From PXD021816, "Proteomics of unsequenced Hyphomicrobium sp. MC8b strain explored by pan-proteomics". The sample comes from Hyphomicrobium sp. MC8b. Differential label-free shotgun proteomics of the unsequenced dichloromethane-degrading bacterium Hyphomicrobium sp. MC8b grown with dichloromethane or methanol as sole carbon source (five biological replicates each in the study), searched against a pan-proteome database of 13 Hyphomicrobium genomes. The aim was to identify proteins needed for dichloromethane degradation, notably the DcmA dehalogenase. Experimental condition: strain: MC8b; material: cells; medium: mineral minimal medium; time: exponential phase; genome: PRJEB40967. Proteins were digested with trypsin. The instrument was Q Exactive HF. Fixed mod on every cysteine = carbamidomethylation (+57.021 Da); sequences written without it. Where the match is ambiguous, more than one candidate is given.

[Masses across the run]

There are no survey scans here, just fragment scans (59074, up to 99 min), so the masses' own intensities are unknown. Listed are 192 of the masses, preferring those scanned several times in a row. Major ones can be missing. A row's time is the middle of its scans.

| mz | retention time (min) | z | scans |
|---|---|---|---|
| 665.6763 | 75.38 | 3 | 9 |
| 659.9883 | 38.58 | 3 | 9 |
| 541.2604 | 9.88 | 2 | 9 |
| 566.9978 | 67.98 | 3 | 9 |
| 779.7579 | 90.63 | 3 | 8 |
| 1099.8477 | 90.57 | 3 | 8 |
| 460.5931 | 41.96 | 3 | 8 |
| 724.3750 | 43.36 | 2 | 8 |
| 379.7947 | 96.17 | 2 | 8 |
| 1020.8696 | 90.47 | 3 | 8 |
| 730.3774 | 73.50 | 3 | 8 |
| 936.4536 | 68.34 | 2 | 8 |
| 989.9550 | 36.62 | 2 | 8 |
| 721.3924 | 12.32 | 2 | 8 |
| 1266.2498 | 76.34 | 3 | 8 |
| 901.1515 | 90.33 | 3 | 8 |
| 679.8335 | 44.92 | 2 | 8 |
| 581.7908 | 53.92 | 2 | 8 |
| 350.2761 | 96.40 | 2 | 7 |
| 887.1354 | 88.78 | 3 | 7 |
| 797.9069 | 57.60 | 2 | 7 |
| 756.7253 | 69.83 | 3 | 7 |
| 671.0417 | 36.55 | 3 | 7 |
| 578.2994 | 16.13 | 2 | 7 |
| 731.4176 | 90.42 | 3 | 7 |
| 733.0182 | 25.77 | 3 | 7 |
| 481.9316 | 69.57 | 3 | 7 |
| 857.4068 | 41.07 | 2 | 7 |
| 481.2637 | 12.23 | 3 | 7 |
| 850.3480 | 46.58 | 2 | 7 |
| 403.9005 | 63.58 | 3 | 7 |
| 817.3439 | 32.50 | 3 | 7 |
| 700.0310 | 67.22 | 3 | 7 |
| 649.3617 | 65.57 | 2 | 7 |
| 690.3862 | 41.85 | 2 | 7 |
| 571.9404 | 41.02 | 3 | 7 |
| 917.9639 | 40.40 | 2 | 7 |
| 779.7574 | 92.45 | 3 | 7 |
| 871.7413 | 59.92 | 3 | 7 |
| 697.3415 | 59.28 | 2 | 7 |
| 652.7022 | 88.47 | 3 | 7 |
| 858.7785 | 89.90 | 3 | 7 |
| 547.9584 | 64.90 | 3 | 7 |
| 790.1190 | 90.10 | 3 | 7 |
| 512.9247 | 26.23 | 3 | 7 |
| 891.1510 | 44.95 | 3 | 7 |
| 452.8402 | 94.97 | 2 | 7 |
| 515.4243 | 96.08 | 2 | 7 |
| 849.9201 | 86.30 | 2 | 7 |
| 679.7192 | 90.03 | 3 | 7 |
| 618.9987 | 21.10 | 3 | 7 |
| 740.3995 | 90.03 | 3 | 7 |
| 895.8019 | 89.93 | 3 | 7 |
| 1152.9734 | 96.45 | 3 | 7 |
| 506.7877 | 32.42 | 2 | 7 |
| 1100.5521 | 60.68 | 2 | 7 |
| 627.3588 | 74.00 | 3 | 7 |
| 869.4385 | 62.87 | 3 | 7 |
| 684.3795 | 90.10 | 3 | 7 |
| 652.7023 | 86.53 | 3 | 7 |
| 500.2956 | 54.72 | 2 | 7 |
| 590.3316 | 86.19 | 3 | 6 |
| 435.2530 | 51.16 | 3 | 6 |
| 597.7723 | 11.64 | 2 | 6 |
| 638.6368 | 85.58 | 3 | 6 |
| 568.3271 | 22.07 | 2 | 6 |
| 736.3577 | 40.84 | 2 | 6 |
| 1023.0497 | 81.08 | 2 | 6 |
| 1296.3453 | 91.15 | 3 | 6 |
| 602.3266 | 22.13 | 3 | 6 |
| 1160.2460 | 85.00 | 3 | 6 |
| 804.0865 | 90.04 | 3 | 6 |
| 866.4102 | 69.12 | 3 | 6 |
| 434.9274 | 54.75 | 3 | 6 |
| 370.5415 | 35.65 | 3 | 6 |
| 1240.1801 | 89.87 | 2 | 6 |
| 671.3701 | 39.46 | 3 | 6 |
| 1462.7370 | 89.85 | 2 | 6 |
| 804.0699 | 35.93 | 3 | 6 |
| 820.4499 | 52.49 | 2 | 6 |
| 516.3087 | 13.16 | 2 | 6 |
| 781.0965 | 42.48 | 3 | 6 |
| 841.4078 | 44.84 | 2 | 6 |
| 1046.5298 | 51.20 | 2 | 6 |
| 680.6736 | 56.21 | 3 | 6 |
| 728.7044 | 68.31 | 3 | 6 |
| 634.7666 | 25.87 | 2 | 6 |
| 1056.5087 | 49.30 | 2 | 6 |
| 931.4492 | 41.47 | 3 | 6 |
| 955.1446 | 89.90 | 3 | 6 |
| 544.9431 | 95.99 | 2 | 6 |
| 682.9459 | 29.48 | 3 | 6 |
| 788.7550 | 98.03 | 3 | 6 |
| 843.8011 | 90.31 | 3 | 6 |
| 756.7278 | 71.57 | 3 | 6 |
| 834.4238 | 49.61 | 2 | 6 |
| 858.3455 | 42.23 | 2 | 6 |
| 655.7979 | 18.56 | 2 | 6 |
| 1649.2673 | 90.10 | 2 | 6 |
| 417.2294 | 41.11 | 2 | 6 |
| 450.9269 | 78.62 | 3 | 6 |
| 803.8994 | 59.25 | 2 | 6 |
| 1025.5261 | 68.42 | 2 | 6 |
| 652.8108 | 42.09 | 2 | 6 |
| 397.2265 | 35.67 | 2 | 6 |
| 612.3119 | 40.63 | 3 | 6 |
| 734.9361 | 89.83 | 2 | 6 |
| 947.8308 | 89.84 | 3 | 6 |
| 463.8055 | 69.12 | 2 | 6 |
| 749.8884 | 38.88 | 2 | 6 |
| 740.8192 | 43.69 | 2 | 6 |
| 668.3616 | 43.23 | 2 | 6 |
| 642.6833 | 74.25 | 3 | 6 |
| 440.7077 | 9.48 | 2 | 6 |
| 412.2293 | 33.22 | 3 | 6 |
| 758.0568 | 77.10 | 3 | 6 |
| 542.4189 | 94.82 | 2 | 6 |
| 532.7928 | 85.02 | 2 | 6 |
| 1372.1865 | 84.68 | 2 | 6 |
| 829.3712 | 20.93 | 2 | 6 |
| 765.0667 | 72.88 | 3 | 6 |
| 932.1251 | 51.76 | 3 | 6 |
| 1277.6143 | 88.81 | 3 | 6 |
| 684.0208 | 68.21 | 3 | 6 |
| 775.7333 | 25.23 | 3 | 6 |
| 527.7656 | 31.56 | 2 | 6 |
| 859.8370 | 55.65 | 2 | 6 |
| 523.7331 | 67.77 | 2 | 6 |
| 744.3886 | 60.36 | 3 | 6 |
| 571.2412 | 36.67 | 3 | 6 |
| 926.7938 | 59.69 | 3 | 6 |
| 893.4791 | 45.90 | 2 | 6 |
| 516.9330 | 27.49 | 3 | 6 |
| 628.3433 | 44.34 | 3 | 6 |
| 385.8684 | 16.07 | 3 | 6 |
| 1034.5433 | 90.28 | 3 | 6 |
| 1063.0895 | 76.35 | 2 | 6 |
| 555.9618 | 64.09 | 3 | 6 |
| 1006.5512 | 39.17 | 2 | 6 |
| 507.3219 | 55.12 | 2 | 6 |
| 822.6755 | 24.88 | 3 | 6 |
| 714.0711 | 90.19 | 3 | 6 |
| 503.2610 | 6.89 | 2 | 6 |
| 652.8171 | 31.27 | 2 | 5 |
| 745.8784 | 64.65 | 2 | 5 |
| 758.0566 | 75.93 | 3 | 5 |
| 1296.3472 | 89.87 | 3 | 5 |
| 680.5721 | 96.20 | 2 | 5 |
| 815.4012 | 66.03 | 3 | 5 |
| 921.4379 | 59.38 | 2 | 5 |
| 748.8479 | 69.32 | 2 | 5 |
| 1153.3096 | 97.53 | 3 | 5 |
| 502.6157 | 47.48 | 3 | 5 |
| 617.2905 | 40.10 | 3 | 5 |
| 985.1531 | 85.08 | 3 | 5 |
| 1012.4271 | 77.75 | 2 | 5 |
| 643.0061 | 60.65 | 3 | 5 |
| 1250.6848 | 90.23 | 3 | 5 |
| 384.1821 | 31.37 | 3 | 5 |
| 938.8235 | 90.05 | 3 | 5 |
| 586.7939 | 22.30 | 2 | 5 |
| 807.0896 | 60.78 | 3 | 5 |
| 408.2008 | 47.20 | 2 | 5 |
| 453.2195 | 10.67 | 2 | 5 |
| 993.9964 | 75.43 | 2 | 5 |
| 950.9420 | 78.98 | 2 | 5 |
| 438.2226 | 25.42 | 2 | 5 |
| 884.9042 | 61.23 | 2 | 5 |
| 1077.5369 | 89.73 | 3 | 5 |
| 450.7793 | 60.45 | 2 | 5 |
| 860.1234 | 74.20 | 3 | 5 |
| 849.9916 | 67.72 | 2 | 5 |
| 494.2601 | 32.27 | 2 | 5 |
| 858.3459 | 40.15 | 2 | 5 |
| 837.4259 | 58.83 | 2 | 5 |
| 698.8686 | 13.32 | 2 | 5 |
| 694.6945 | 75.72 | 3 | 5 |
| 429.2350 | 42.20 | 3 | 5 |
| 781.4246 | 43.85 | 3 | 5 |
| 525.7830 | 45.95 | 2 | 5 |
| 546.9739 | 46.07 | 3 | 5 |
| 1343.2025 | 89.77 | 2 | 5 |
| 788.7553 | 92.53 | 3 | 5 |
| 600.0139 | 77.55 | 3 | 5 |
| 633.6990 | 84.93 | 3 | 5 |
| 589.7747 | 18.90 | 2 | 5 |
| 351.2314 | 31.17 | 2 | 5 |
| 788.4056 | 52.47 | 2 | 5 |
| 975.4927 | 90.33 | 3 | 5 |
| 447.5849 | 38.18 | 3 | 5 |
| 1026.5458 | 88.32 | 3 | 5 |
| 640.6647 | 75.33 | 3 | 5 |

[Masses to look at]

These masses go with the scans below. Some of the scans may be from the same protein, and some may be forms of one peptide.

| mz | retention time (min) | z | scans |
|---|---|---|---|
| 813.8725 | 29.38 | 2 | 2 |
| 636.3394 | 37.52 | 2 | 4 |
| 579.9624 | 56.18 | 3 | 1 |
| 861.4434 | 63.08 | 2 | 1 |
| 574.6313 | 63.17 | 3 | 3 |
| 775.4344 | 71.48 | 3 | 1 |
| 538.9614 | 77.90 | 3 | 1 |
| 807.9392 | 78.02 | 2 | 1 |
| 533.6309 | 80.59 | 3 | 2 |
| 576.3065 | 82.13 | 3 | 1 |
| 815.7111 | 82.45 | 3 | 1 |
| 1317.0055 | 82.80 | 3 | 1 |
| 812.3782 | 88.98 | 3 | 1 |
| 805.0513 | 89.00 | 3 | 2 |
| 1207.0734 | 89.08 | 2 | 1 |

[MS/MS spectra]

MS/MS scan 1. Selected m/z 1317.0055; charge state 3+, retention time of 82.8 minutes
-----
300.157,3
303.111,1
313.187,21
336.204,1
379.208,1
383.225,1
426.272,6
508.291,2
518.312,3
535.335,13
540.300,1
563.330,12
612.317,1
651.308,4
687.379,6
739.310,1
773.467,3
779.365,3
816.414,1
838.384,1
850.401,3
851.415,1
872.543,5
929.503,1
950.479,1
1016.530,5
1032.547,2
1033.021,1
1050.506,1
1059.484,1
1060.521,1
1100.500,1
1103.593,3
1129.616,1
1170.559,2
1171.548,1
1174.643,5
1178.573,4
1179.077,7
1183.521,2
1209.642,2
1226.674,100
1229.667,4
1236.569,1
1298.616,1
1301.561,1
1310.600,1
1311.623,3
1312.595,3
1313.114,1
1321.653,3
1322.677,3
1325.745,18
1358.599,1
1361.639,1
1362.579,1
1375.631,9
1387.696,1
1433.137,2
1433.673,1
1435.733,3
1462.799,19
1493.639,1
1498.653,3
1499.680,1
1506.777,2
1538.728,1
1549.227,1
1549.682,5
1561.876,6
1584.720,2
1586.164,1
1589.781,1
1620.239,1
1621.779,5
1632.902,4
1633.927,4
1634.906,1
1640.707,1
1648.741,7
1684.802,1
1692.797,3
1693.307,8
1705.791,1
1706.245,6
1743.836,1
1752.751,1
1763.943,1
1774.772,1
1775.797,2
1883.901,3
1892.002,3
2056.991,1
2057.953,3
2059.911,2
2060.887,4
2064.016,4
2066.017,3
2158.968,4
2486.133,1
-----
Ions assigned:
mz,ion
687.379,y(6)
816.414,y(7)
929.503,y(8)
1016.530,y(9)
1129.616,y(10)
1226.674,y(11)
1325.745,y(12)
1462.799,y(13)
1561.876,y(14)
1632.902,y(15)
1763.943,y(16)
1033.021,y(19)(2+)
1538.728,y(28)(2+)
1693.307,y(31)(2+)
313.187,b(3)
426.272,b(4)
563.330,b(5)
773.467,b(7)
872.543,b(8)
1032.547,b(9)
1103.593,b(10)
1174.643,b(11)
1435.733,b(13)
1506.777,b(14)
1883.901,b(17)
2486.133,b(23)
1361.639,b(25)(2+)
300.157,y(5)-17(2+)
1209.642,y(11)-17
1684.802,y(31)-17(2+)
535.335,a(5)
303.111,internal-CAA
336.204,internal-VHV
379.208,internal-QLH
540.300,internal-PLSLE
612.317,internal-PLVCAA
Ranked matches:
#1 AIQLHPLVCAAFNADFDGDQ(+0.98)MAVHVPLSLEAQLEAR at M+1 65%
#2 AIQLHPLVCAAFNADFDGDQMAVHVPLSLEAQLEAR at M+2 20%

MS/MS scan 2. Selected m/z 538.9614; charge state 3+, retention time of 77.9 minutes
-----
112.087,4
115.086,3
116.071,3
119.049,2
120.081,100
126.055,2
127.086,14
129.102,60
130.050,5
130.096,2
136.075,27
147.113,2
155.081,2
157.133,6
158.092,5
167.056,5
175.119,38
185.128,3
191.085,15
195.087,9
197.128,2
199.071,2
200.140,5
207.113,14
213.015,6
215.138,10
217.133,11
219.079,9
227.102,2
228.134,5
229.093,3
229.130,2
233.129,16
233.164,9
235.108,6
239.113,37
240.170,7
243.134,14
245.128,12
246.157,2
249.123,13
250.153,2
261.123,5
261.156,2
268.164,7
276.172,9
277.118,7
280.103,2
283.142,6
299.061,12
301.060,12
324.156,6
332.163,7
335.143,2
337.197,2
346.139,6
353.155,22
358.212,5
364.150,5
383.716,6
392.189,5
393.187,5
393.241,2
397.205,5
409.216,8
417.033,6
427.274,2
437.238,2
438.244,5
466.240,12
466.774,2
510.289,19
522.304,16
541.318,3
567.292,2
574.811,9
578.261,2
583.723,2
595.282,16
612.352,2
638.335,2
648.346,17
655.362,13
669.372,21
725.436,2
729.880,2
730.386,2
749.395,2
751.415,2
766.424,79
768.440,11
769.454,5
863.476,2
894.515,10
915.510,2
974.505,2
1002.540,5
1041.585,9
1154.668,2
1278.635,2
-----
Ions assigned:
mz,ion
175.119,y(1)
246.157,y(2)
409.216,y(3)
522.304,y(4)
669.372,y(5)
766.424,y(6)
383.716,y(6)(2+)
894.515,y(7)
1041.585,y(8)
1154.668,y(9)
219.079,b(2)
332.163,b(3)
158.092,y(1)-17
229.130,y(2)-17
392.189,y(3)-17
749.395,y(6)-17
155.081,b(2)-64
268.164,b(3)-64
397.205,b(4)-64
510.289,b(5)-64
191.085,a(2)
358.212,internal-PFI
112.087,imm(R-17)
120.081,imm(F)
136.075,imm(Y)
Ranked matches:
#1 M(+15.99)ALELFKPFIYAR 99%

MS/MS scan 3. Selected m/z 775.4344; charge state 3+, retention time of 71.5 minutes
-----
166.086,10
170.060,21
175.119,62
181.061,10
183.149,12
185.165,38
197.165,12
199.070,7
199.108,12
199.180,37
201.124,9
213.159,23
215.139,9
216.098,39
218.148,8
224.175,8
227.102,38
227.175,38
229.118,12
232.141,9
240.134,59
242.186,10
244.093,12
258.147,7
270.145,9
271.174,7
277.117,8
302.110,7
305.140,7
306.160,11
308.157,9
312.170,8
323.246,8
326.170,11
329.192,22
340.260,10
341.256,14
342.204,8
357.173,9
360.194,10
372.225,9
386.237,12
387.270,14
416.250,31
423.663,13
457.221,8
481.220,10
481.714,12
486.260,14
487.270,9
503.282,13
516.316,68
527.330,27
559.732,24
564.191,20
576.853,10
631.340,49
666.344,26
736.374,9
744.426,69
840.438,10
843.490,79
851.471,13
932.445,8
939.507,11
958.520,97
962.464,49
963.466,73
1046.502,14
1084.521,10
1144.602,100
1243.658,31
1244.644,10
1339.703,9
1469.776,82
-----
Ions assigned:
mz,ion
175.119,y(1)
387.270,y(3)
516.316,y(4)
631.340,y(5)
744.426,y(6)
843.490,y(7)
958.520,y(8)
1144.602,y(9)
1243.658,y(10)
1469.776,y(12)
242.186,b(2)
341.256,b(3)
271.174,y(2)-17
224.175,b(2)-18
323.246,b(3)-18
185.165,internal-LV-28
199.108,internal-PE-28
201.124,internal-VE-28
213.159,internal-LV
227.102,internal-PE
229.118,internal-VE
326.170,internal-PEV
342.204,internal-LVE
386.237,internal-KEK
Ranked matches:
#1 KLVEKEKPEVWDVLDEVIR 99%

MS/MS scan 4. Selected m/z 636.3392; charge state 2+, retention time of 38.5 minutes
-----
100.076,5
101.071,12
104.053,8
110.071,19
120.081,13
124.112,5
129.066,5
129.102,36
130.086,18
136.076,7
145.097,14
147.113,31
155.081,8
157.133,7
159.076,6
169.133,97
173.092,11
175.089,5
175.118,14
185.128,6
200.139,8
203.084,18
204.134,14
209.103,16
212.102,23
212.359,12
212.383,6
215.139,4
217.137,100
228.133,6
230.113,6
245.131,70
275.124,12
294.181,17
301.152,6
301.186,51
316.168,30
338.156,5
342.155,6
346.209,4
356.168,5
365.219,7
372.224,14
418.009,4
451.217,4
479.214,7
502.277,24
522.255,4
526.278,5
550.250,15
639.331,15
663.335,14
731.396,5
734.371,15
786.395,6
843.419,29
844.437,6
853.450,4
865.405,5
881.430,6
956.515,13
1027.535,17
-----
Ions assigned:
mz,ion
147.113,y(1)
294.181,y(2)
365.219,y(3)
502.277,y(4)
639.331,y(5)
786.395,y(6)
843.419,y(7)
956.515,y(8)
1027.535,y(9)
245.131,b(2)
316.168,b(3)
129.102,y(1)-18
130.086,y(1)-17
217.137,a(2)
157.133,internal-AL-28
175.089,internal-MA-28
185.128,internal-AL
203.084,internal-MA
209.103,internal-HA
275.124,internal-HH
342.155,internal-GFH
356.168,internal-HAF
479.214,internal-GFHH
104.053,imm(M)
110.071,imm(H)
120.081,imm(F)
Ranked matches:
#1 IMALGFHHAFK 99%

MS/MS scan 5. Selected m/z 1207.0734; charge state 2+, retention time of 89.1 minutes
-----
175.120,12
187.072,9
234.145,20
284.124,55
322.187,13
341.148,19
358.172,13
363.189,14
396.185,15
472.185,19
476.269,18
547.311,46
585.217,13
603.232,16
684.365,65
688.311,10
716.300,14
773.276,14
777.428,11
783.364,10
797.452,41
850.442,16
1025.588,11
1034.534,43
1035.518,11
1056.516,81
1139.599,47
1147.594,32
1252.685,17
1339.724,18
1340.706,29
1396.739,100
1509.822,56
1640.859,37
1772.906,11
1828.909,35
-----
Ions assigned:
mz,ion
234.145,y(2)
363.189,y(3)
476.269,y(4)
547.311,y(5)
684.365,y(6)
797.452,y(7)
1139.599,y(10)
1252.685,y(11)
1339.724,y(12)
1396.739,y(13)
1509.822,y(14)
1640.859,y(15)
1828.909,y(17)
1056.516,y(20)(2+)
585.217,b(6)
773.276,b(8)
187.072,internal-GE
284.124,internal-GEP
322.187,internal-LHA
472.185,internal-PGEGM
Ranked matches:
#1 DGEPGEGMMLGSINEVLHALESK 99%

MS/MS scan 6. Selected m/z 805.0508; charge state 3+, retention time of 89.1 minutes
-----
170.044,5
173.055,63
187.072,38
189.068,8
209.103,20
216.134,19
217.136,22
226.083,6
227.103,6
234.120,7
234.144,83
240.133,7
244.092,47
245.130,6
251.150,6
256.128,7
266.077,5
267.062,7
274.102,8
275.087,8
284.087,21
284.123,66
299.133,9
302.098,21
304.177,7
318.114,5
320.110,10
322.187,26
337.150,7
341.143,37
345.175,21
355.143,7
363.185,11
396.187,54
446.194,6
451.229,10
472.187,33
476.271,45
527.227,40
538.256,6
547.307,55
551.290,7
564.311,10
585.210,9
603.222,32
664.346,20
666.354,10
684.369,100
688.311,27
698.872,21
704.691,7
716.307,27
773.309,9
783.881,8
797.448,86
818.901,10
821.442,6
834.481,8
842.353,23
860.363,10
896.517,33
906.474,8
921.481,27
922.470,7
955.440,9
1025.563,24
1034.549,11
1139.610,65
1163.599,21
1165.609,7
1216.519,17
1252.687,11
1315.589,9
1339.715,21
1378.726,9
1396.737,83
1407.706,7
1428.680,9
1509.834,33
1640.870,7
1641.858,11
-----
Same neutral mass as scan 5, at another charge and at about the same time. Shared peaks include scan 5's y(6), y(7), y(10), y(11), y(12), y(13), y(14) and y(15).
Ions assigned:
mz,ion
234.144,y(2)
363.185,y(3)
476.271,y(4)
547.307,y(5)
684.369,y(6)
797.448,y(7)
896.517,y(8)
1025.563,y(9)
1139.610,y(10)
1252.687,y(11)
1339.715,y(12)
1396.737,y(13)
698.872,y(13)(2+)
1509.834,y(14)
1640.870,y(15)
173.055,b(2)
302.098,b(3)
585.210,b(6)
216.134,y(2)-18
345.175,y(3)-18
666.354,y(6)-18
1378.726,y(13)-18
284.087,b(3)-18
274.102,a(3)
187.072,internal-GE
189.068,internal-GM
209.103,internal-HA
217.136,internal-ML-28
226.083,internal-NE-18
227.103,internal-EP
244.092,internal-NE
245.130,internal-ML
251.150,internal-LH
284.123,internal-GEP
318.114,internal-EGM
320.110,internal-GMM
322.187,internal-LHA
341.143,internal-GEPG
451.229,internal-HALE
472.187,internal-PGEGM
603.222,internal-PGEGMM
Ranked matches:
#1 DGEPGEGMMLGSINEVLHALESK 99%

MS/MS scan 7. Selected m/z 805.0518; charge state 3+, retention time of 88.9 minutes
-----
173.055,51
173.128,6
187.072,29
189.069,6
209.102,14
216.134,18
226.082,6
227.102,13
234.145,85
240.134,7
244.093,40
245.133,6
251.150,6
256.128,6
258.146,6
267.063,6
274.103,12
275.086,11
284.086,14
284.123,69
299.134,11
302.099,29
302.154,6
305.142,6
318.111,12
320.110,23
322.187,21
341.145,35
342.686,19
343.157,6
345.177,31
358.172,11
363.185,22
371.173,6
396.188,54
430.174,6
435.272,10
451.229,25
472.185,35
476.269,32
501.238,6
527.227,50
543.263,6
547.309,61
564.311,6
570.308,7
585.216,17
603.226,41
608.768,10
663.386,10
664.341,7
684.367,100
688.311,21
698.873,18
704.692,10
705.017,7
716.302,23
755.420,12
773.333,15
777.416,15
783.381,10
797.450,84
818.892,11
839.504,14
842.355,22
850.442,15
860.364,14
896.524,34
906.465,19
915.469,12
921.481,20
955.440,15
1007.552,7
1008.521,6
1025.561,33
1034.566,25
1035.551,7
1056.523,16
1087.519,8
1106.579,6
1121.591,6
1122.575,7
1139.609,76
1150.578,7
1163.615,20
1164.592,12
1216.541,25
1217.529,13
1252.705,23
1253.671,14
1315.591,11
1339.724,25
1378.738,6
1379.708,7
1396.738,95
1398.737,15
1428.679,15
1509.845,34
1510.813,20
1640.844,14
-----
Same neutral mass as scan 5, in a different charge state and at about the same time. The peaks in common include that scan's y(7), y(10), y(11), y(12), y(13), y(14), y(15) and y(20)(2+).
Ions assigned:
mz,ion
234.145,y(2)
363.185,y(3)
476.269,y(4)
547.309,y(5)
684.367,y(6)
342.686,y(6)(2+)
797.450,y(7)
896.524,y(8)
1025.561,y(9)
1139.609,y(10)
570.308,y(10)(2+)
1252.705,y(11)
1339.724,y(12)
1396.738,y(13)
698.873,y(13)(2+)
1509.845,y(14)
755.420,y(14)(2+)
1640.844,y(15)
1056.523,y(20)(2+)
173.055,b(2)
302.099,b(3)
585.216,b(6)
216.134,y(2)-18
345.177,y(3)-18
1007.552,y(9)-18
1008.521,y(9)-17
1121.591,y(10)-18
1122.575,y(10)-17
1378.738,y(13)-18
1379.708,y(13)-17
906.465,y(17)-17(2+)
284.086,b(3)-18
274.103,a(3)
187.072,internal-GE
189.069,internal-GM
209.102,internal-HA
226.082,internal-NE-18
227.102,internal-EP
240.134,internal-LGS-18
244.093,internal-NE
245.133,internal-ML
251.150,internal-LH
258.146,internal-LGS
284.123,internal-GEP
302.154,internal-MLG
318.111,internal-EGM
320.110,internal-GMM
322.187,internal-LHA
341.145,internal-GEPG
435.272,internal-LHAL
451.229,internal-HALE
472.185,internal-PGEGM
603.226,internal-PGEGMM
Ranked matches:
#1 DGEPGEGMMLGSINEVLHALESK 99%

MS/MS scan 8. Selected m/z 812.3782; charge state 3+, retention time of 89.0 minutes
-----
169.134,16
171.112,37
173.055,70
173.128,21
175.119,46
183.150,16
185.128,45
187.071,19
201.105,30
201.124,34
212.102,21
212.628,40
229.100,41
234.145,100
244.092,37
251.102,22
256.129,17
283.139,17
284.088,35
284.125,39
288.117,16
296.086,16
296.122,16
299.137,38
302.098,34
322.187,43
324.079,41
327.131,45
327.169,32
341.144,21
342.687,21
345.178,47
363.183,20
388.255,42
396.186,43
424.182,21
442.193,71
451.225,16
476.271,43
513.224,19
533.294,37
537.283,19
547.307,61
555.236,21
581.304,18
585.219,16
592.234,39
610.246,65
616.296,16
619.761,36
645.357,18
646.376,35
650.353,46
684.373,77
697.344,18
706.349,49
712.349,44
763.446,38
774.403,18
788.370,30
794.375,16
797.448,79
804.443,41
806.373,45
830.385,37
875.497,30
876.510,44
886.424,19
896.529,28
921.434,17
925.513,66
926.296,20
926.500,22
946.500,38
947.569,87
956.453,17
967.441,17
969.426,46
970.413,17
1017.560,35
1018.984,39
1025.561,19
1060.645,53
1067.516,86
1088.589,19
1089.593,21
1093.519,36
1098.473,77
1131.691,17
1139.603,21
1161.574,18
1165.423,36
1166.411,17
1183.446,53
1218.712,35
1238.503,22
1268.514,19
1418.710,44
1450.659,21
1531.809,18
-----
Compared with scan 7, the neutral mass is about 21.98 Da heavier. The peaks in common include that scan's y(2), y(3), y(4), y(5), y(6), y(6)(2+), y(7) and y(8). Moved by the same mass, divided by the ion's charge: that scan's y(10) to 1161.574, y(10)(2+) to 581.304, y(13) to 1418.710, y(14) to 1531.809, y(20)(2+) to 1067.516.
Ions assigned:
mz,ion
234.145,y(2)
363.183,y(3)
476.271,y(4)
547.307,y(5)
684.373,y(6)
342.687,y(6)(2+)
797.448,y(7)
896.529,y(8)
1161.574,y(10)
581.304,y(10)(2+)
1418.710,y(13)
1531.809,y(14)
1018.984,y(19)(2+)
1067.516,y(20)(2+)
173.055,b(2)
302.098,b(3)
585.219,b(6)
345.178,y(3)-18
284.088,b(3)-18
806.373,precursor-18(3+)
244.092,internal-GEG
284.125,internal-GEP
322.187,internal-LHA
341.144,internal-GEPG
Ranked matches:
#1 DGEPGEGMMLGSINEVLHALESK with a sodium ion in place of a proton (+21.982 Da) (unlocalised) 90%

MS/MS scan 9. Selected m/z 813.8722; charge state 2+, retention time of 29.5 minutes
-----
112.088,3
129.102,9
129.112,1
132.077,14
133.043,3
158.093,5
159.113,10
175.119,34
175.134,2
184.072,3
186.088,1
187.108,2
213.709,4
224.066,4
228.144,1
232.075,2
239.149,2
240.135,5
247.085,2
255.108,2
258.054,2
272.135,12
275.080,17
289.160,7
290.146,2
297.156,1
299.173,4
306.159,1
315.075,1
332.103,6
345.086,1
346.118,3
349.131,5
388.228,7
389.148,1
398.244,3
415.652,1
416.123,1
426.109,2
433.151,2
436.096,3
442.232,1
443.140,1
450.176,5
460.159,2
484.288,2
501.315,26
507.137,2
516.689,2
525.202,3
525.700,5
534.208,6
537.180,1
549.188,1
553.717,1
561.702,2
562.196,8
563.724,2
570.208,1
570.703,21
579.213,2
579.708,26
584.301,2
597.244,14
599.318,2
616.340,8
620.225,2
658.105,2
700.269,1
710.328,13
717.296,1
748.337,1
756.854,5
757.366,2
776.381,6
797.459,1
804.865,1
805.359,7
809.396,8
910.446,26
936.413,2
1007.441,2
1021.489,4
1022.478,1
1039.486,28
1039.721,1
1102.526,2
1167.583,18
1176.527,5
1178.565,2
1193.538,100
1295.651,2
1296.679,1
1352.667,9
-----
Ions assigned:
mz,ion
175.119,y(1)
290.146,y(2)
450.176,y(3)
597.244,y(4)
710.328,y(5)
809.396,y(6)
910.446,y(7)
1039.486,y(8)
1167.583,y(9)
584.301,y(9)(2+)
1295.651,y(10)
1352.667,y(11)
756.854,y(12)(2+)
275.080,b(2)
332.103,b(3)
460.159,b(4)
717.296,b(6)
158.093,y(1)-17
272.135,y(2)-18
433.151,y(3)-17
1021.489,y(8)-18
748.337,y(12)-17(2+)
258.054,b(2)-17
315.075,b(3)-17
443.140,b(4)-17
700.269,b(6)-17
247.085,a(2)
804.865,precursor-18(2+)
805.359,precursor-17(2+)
346.118,internal-CGQ
112.088,imm(R-17)
129.112,imm(R)
133.043,imm(C(cam))
Ranked matches:
#1 NCGQKETVIFCDR 99%

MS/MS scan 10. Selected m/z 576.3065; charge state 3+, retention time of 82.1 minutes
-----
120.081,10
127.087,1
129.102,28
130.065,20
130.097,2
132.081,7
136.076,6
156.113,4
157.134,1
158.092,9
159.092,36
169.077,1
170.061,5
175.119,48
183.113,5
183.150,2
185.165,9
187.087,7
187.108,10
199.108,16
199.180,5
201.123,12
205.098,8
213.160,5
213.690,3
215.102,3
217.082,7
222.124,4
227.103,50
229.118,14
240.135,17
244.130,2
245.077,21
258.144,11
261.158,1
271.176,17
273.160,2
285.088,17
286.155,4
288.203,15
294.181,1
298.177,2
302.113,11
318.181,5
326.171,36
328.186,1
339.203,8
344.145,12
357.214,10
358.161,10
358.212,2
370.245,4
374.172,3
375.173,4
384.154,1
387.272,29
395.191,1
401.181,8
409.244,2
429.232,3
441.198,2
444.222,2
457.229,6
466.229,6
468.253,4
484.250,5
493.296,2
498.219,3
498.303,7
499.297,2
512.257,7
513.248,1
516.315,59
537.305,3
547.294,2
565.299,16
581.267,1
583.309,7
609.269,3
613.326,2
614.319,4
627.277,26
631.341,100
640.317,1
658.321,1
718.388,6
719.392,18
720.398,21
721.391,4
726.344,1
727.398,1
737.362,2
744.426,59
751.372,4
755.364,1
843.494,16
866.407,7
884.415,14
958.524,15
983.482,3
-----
Relative to scan 3, this peptide measures about 597.38 Da lighter. Recurring here: that scan's y(1), y(3), y(4), y(5), y(6), y(7) and y(8).
Ions assigned:
mz,ion
175.119,y(1)
288.203,y(2)
387.272,y(3)
516.315,y(4)
631.341,y(5)
744.426,y(6)
843.494,y(7)
958.524,y(8)
258.144,b(2)
583.309,b(5)
884.415,b(7)
983.482,b(8)
158.092,y(1)-17
271.176,y(2)-17
370.245,y(3)-17
498.303,y(4)-18
613.326,y(5)-18
614.319,y(5)-17
727.398,y(6)-17
240.135,b(2)-18
466.229,b(4)-18
565.299,b(5)-18
751.372,b(6)-18
866.407,b(7)-18
185.165,internal-VL-28
187.108,internal-DV-28
199.108,internal-PE-28
201.123,internal-EV-28
213.160,internal-VL
215.102,internal-DV
217.082,internal-DE-28
227.103,internal-PE
229.118,internal-EV
245.077,internal-DE
286.155,internal-VW
302.113,internal-WD
326.171,internal-PEV
328.186,internal-DVL
344.145,internal-DEV
358.161,internal-LDE
401.181,internal-VWD
457.229,internal-VLDE
627.277,internal-PEVWD
726.344,internal-PEVWDV
159.092,imm(W)
Ranked matches:
#1 EKPEVWDVLDEVIR 99%

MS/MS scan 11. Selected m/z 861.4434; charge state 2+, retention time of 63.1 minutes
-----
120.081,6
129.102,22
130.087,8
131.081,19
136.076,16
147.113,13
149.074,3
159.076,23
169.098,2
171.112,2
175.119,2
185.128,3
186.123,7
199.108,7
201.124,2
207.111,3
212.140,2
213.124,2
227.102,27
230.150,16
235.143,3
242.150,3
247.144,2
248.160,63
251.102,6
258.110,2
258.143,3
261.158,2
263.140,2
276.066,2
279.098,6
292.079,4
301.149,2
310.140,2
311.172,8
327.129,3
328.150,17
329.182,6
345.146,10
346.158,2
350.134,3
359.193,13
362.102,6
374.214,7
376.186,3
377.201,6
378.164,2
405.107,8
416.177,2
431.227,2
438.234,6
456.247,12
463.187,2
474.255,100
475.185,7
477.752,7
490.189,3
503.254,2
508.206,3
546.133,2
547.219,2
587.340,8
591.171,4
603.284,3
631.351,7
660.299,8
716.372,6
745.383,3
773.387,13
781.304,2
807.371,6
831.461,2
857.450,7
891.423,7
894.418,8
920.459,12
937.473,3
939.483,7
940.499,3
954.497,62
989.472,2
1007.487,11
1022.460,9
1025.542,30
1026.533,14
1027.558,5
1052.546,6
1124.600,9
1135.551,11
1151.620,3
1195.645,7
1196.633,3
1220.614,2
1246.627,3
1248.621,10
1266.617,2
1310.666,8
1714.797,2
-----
Ions assigned:
mz,ion
147.113,y(1)
248.160,y(2)
377.201,y(3)
474.255,y(4)
587.340,y(5)
831.461,y(7)
1246.627,y(11)
242.150,b(3)
329.182,b(4)
891.423,b(9)
1022.460,b(10)
1135.551,b(11)
1248.621,b(12)
129.102,y(1)-18
130.087,y(1)-17
230.150,y(2)-18
359.193,y(3)-18
456.247,y(4)-18
311.172,b(4)-18
258.143,internal-GIS
301.149,internal-GKD
310.140,internal-PET-18
328.150,internal-PET
362.102,internal-DDM
416.177,internal-GKDD
475.185,internal-DDML
120.081,imm(F)
Ranked matches:
#1 AGISFGKDDMLIPETK 99%
Probable second peptide in the scan: SAADYVFLDCEDAVAPPEKEQAR [z=3] - b(2) 159.076, y(1) 175.119, y(3) 374.214, y(4) 503.254, b(5) 508.206, y(5) 631.351, y(7) 857.450, y(8) 954.497, y(9) 1025.542, y(10) 1124.600, y(11) 1195.645, y(12) 1310.666

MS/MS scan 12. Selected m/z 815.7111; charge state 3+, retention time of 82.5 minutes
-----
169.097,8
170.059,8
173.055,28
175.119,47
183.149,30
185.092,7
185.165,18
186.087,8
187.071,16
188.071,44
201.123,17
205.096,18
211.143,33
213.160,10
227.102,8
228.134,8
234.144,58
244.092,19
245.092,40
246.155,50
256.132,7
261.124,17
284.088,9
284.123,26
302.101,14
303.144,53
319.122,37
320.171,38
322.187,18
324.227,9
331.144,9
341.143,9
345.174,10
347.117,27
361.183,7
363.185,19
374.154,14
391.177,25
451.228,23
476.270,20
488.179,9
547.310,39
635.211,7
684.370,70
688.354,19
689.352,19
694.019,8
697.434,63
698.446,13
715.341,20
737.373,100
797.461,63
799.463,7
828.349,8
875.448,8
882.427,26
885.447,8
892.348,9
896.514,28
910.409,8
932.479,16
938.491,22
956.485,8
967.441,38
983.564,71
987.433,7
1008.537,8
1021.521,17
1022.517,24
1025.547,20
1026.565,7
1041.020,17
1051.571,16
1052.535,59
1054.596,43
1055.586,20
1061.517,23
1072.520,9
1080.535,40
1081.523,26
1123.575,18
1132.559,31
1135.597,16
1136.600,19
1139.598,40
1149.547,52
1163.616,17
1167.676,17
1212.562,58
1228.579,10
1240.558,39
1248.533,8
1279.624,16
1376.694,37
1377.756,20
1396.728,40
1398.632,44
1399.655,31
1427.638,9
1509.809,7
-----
Relative to scan 7, this peptide measures about 31.98 Da heavier. The peaks in common include scan 7's y(4), y(5), y(6), y(7), y(8), y(9), y(10) and y(13). Moved by the same mass, divided by the ion's charge: that scan's y(20)(2+) to 1072.520.
Ions assigned:
mz,ion
234.144,y(2)
363.185,y(3)
476.270,y(4)
547.310,y(5)
684.370,y(6)
797.461,y(7)
896.514,y(8)
1025.547,y(9)
1139.598,y(10)
1396.728,y(13)
1509.809,y(14)
1072.520,y(20)(2+)
173.055,b(2)
302.101,b(3)
345.174,y(3)-18
1008.537,y(9)-17
284.088,b(3)-18
Ranked matches:
#1 DGEPGEGM(+15.99)M(+15.99)LGSINEVLHALESK 95%

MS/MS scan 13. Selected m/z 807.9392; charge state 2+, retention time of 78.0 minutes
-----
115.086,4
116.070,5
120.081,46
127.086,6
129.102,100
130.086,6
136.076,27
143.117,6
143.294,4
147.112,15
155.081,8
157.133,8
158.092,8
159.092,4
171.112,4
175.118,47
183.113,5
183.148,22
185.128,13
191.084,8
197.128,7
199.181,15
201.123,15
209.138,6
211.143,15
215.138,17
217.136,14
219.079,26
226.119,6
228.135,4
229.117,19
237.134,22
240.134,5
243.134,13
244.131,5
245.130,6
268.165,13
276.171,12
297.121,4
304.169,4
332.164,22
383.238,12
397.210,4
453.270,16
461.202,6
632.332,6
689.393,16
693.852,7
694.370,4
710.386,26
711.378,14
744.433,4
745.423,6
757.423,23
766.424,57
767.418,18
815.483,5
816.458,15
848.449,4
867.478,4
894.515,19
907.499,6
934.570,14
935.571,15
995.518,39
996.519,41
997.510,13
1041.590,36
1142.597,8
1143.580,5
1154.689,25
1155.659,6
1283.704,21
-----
The same neutral mass as scan 2, in a different charge state and at about the same time. Shared peaks include scan 2's b(2), b(3), y(1), y(6), y(7), y(8) and y(9).
Ions assigned:
mz,ion
175.118,y(1)
766.424,y(6)
894.515,y(7)
1041.590,y(8)
1154.689,y(9)
1283.704,y(10)
219.079,b(2)
332.164,b(3)
461.202,b(4)
158.092,y(1)-17
155.081,b(2)-64
268.165,b(3)-64
397.210,b(4)-64
191.084,a(2)
304.169,a(3)
120.081,imm(F)
136.076,imm(Y)
Ranked matches:
#1 M(+15.99)ALELFKPFIYAR 99%

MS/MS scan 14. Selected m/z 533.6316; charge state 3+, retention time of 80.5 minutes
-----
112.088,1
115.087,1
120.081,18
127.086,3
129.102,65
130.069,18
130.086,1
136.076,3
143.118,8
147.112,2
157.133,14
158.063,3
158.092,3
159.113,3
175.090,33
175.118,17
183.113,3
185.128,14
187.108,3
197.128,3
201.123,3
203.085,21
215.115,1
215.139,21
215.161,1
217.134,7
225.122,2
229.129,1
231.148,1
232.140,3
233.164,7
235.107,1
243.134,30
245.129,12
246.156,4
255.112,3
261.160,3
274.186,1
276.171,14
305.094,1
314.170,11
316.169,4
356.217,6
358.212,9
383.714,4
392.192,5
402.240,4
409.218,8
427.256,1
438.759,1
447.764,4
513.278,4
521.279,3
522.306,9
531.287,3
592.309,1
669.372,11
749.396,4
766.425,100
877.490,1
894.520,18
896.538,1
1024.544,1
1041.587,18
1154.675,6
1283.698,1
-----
Against scan 2, the neutral mass is about 15.99 Da lighter. The peaks in common include that scan's y(3), y(4), y(5), y(6), y(6)(2+), y(7), y(8) and y(9). Shifted by that mass: that scan's b(2) to 203.085, b(3) to 316.169.
Ions assigned:
mz,ion
175.118,y(1)
246.156,y(2)
409.218,y(3)
522.306,y(4)
669.372,y(5)
766.425,y(6)
383.714,y(6)(2+)
894.520,y(7)
447.764,y(7)(2+)
1041.587,y(8)
1154.675,y(9)
203.085,b(2)
316.169,b(3)
158.092,y(1)-17
229.129,y(2)-17
392.192,y(3)-17
749.396,y(6)-17
877.490,y(7)-17
175.090,a(2)
157.133,internal-AL-28
185.128,internal-AL
215.139,internal-LE-28
217.134,internal-PF-28
225.122,internal-LE-18
233.164,internal-LF-28
235.107,internal-YA
243.134,internal-LE
245.129,internal-PF
261.160,internal-LF
276.171,internal-FK
314.170,internal-ALE
356.217,internal-LEL
358.212,internal-PFI
427.256,internal-ALEL
521.279,internal-PFIY
592.309,internal-PFIYA
112.088,imm(R-17)
120.081,imm(F)
136.076,imm(Y)
Ranked matches:
#1 MALELFKPFIYAR 99%

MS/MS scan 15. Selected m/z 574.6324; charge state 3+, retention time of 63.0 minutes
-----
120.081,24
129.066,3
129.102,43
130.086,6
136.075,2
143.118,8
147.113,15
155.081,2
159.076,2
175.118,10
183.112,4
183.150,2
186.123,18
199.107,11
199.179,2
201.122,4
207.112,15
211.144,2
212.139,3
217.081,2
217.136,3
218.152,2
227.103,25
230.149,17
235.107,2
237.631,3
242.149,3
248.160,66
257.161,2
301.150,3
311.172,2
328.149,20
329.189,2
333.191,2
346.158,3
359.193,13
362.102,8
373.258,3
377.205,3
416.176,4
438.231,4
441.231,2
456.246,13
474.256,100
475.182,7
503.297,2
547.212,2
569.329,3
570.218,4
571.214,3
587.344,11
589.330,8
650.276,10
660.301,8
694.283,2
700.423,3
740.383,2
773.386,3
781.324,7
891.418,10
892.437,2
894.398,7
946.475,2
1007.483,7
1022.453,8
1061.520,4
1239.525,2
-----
Same neutral mass as scan 11, in a different charge state and at about the same time. Recurring here: that scan's b(3), b(9), b(10), y(1), y(2), y(3), y(4) and y(5).
Ions assigned:
mz,ion
147.113,y(1)
248.160,y(2)
377.205,y(3)
474.256,y(4)
237.631,y(4)(2+)
587.344,y(5)
700.423,y(6)
946.475,y(8)
1061.520,y(9)
129.066,b(2)
242.149,b(3)
891.418,b(9)
1022.453,b(10)
129.102,y(1)-18
130.086,y(1)-17
230.149,y(2)-18
359.193,y(3)-18
456.246,y(4)-18
569.329,y(5)-18
311.172,b(4)-18
183.112,internal-IS-18
183.150,internal-IP-28
186.123,internal-GK
199.107,internal-PE-28
201.122,internal-IS
207.112,internal-SF-28
211.144,internal-IP
227.103,internal-PE
235.107,internal-SF
301.150,internal-GKD
328.149,internal-PET
333.191,internal-FGK
362.102,internal-DDM
416.176,internal-GKDD
441.231,internal-IPET
475.182,internal-DDML
120.081,imm(F)
Ranked matches:
#1 AGISFGKDDMLIPETK 99%

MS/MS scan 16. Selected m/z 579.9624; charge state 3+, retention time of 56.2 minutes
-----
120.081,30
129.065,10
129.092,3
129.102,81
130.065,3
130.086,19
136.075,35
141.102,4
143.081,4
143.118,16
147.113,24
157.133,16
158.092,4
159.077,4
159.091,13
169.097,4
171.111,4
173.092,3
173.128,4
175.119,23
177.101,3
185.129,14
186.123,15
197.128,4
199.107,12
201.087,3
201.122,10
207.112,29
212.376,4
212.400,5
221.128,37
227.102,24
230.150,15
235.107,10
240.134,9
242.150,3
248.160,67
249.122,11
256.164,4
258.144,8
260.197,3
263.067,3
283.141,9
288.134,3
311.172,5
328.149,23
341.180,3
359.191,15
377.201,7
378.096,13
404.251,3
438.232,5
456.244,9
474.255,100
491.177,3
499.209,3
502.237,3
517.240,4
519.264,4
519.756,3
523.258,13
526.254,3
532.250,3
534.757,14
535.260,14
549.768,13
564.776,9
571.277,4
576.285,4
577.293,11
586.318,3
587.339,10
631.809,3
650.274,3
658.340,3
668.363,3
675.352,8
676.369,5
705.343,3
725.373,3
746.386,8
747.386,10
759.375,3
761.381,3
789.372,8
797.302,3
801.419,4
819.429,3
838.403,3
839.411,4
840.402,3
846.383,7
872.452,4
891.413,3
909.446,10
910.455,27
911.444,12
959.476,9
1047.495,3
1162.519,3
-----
Relative to scan 15, the neutral mass is about 15.99 Da heavier. Shared peaks include that scan's b(2), b(3), b(9), y(1), y(2), y(3), y(4) and y(5).
Ions assigned:
mz,ion
147.113,y(1)
248.160,y(2)
377.201,y(3)
474.255,y(4)
587.339,y(5)
631.809,y(11)(2+)
705.343,y(12)(2+)
129.065,b(2)
242.150,b(3)
891.413,b(9)
129.102,y(1)-18
130.086,y(1)-17
230.150,y(2)-18
359.191,y(3)-18
456.244,y(4)-18
311.172,b(4)-18
759.375,b(8)-17
240.134,internal-GIS-18
258.144,internal-GIS
328.149,internal-PET
378.096,internal-DDM(+15.99)
491.177,internal-DDM(+15.99)L
120.081,imm(F)
Ranked matches:
#1 AGISFGKDDM(+15.99)LIPETK 99%

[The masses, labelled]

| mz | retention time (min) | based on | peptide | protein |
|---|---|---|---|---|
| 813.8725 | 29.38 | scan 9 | NCGQKETVIFCDR | rpoC |
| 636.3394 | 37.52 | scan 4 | IMALGFHHAFK | rpoC |
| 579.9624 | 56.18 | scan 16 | AGISFGKDDM(+15.99)LIPETK | rpoC |
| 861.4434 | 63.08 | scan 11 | AGISFGKDDMLIPETK | rpoC |
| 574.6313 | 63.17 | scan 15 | AGISFGKDDMLIPETK | rpoC |
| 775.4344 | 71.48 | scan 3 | KLVEKEKPEVWDVLDEVIR | rpoC |
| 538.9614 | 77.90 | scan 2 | M(+15.99)ALELFKPFIYAR | rpoC |
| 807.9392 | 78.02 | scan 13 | M(+15.99)ALELFKPFIYAR | rpoC |
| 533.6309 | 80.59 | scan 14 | MALELFKPFIYAR | rpoC |
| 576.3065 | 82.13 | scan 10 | EKPEVWDVLDEVIR | rpoC |
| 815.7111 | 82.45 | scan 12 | DGEPGEGM(+15.99)M(+15.99)LGSINEVLHALESK | rpoC |
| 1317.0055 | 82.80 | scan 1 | AIQLHPLVCAAFNADFDGDQ(+0.98)MAVHVPLSLEAQLEAR at M+1 (uncertain) | rpoC |
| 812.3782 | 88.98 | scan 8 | DGEPGEGMMLGSINEVLHALESK plus a sodium ion in place of a proton (+21.982 Da), site not determined | rpoC |
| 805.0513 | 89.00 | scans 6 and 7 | DGEPGEGMMLGSINEVLHALESK | rpoC |
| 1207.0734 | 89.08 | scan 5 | DGEPGEGMMLGSINEVLHALESK | rpoC |

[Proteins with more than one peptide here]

- Scans 1, 2, 3, 4, 5, 6, 7, 8, 9, 10, 11, 12, 13, 14, 15 and 16: 8 peptides of DNA-directed RNA polymerase subunit beta' (rpoC, A0A1I7ND08, Hyphomicrobium facile). These scans cover residues 373-385, 400-418, 447-482, 519-541 and 610-649 of its 1406 residues.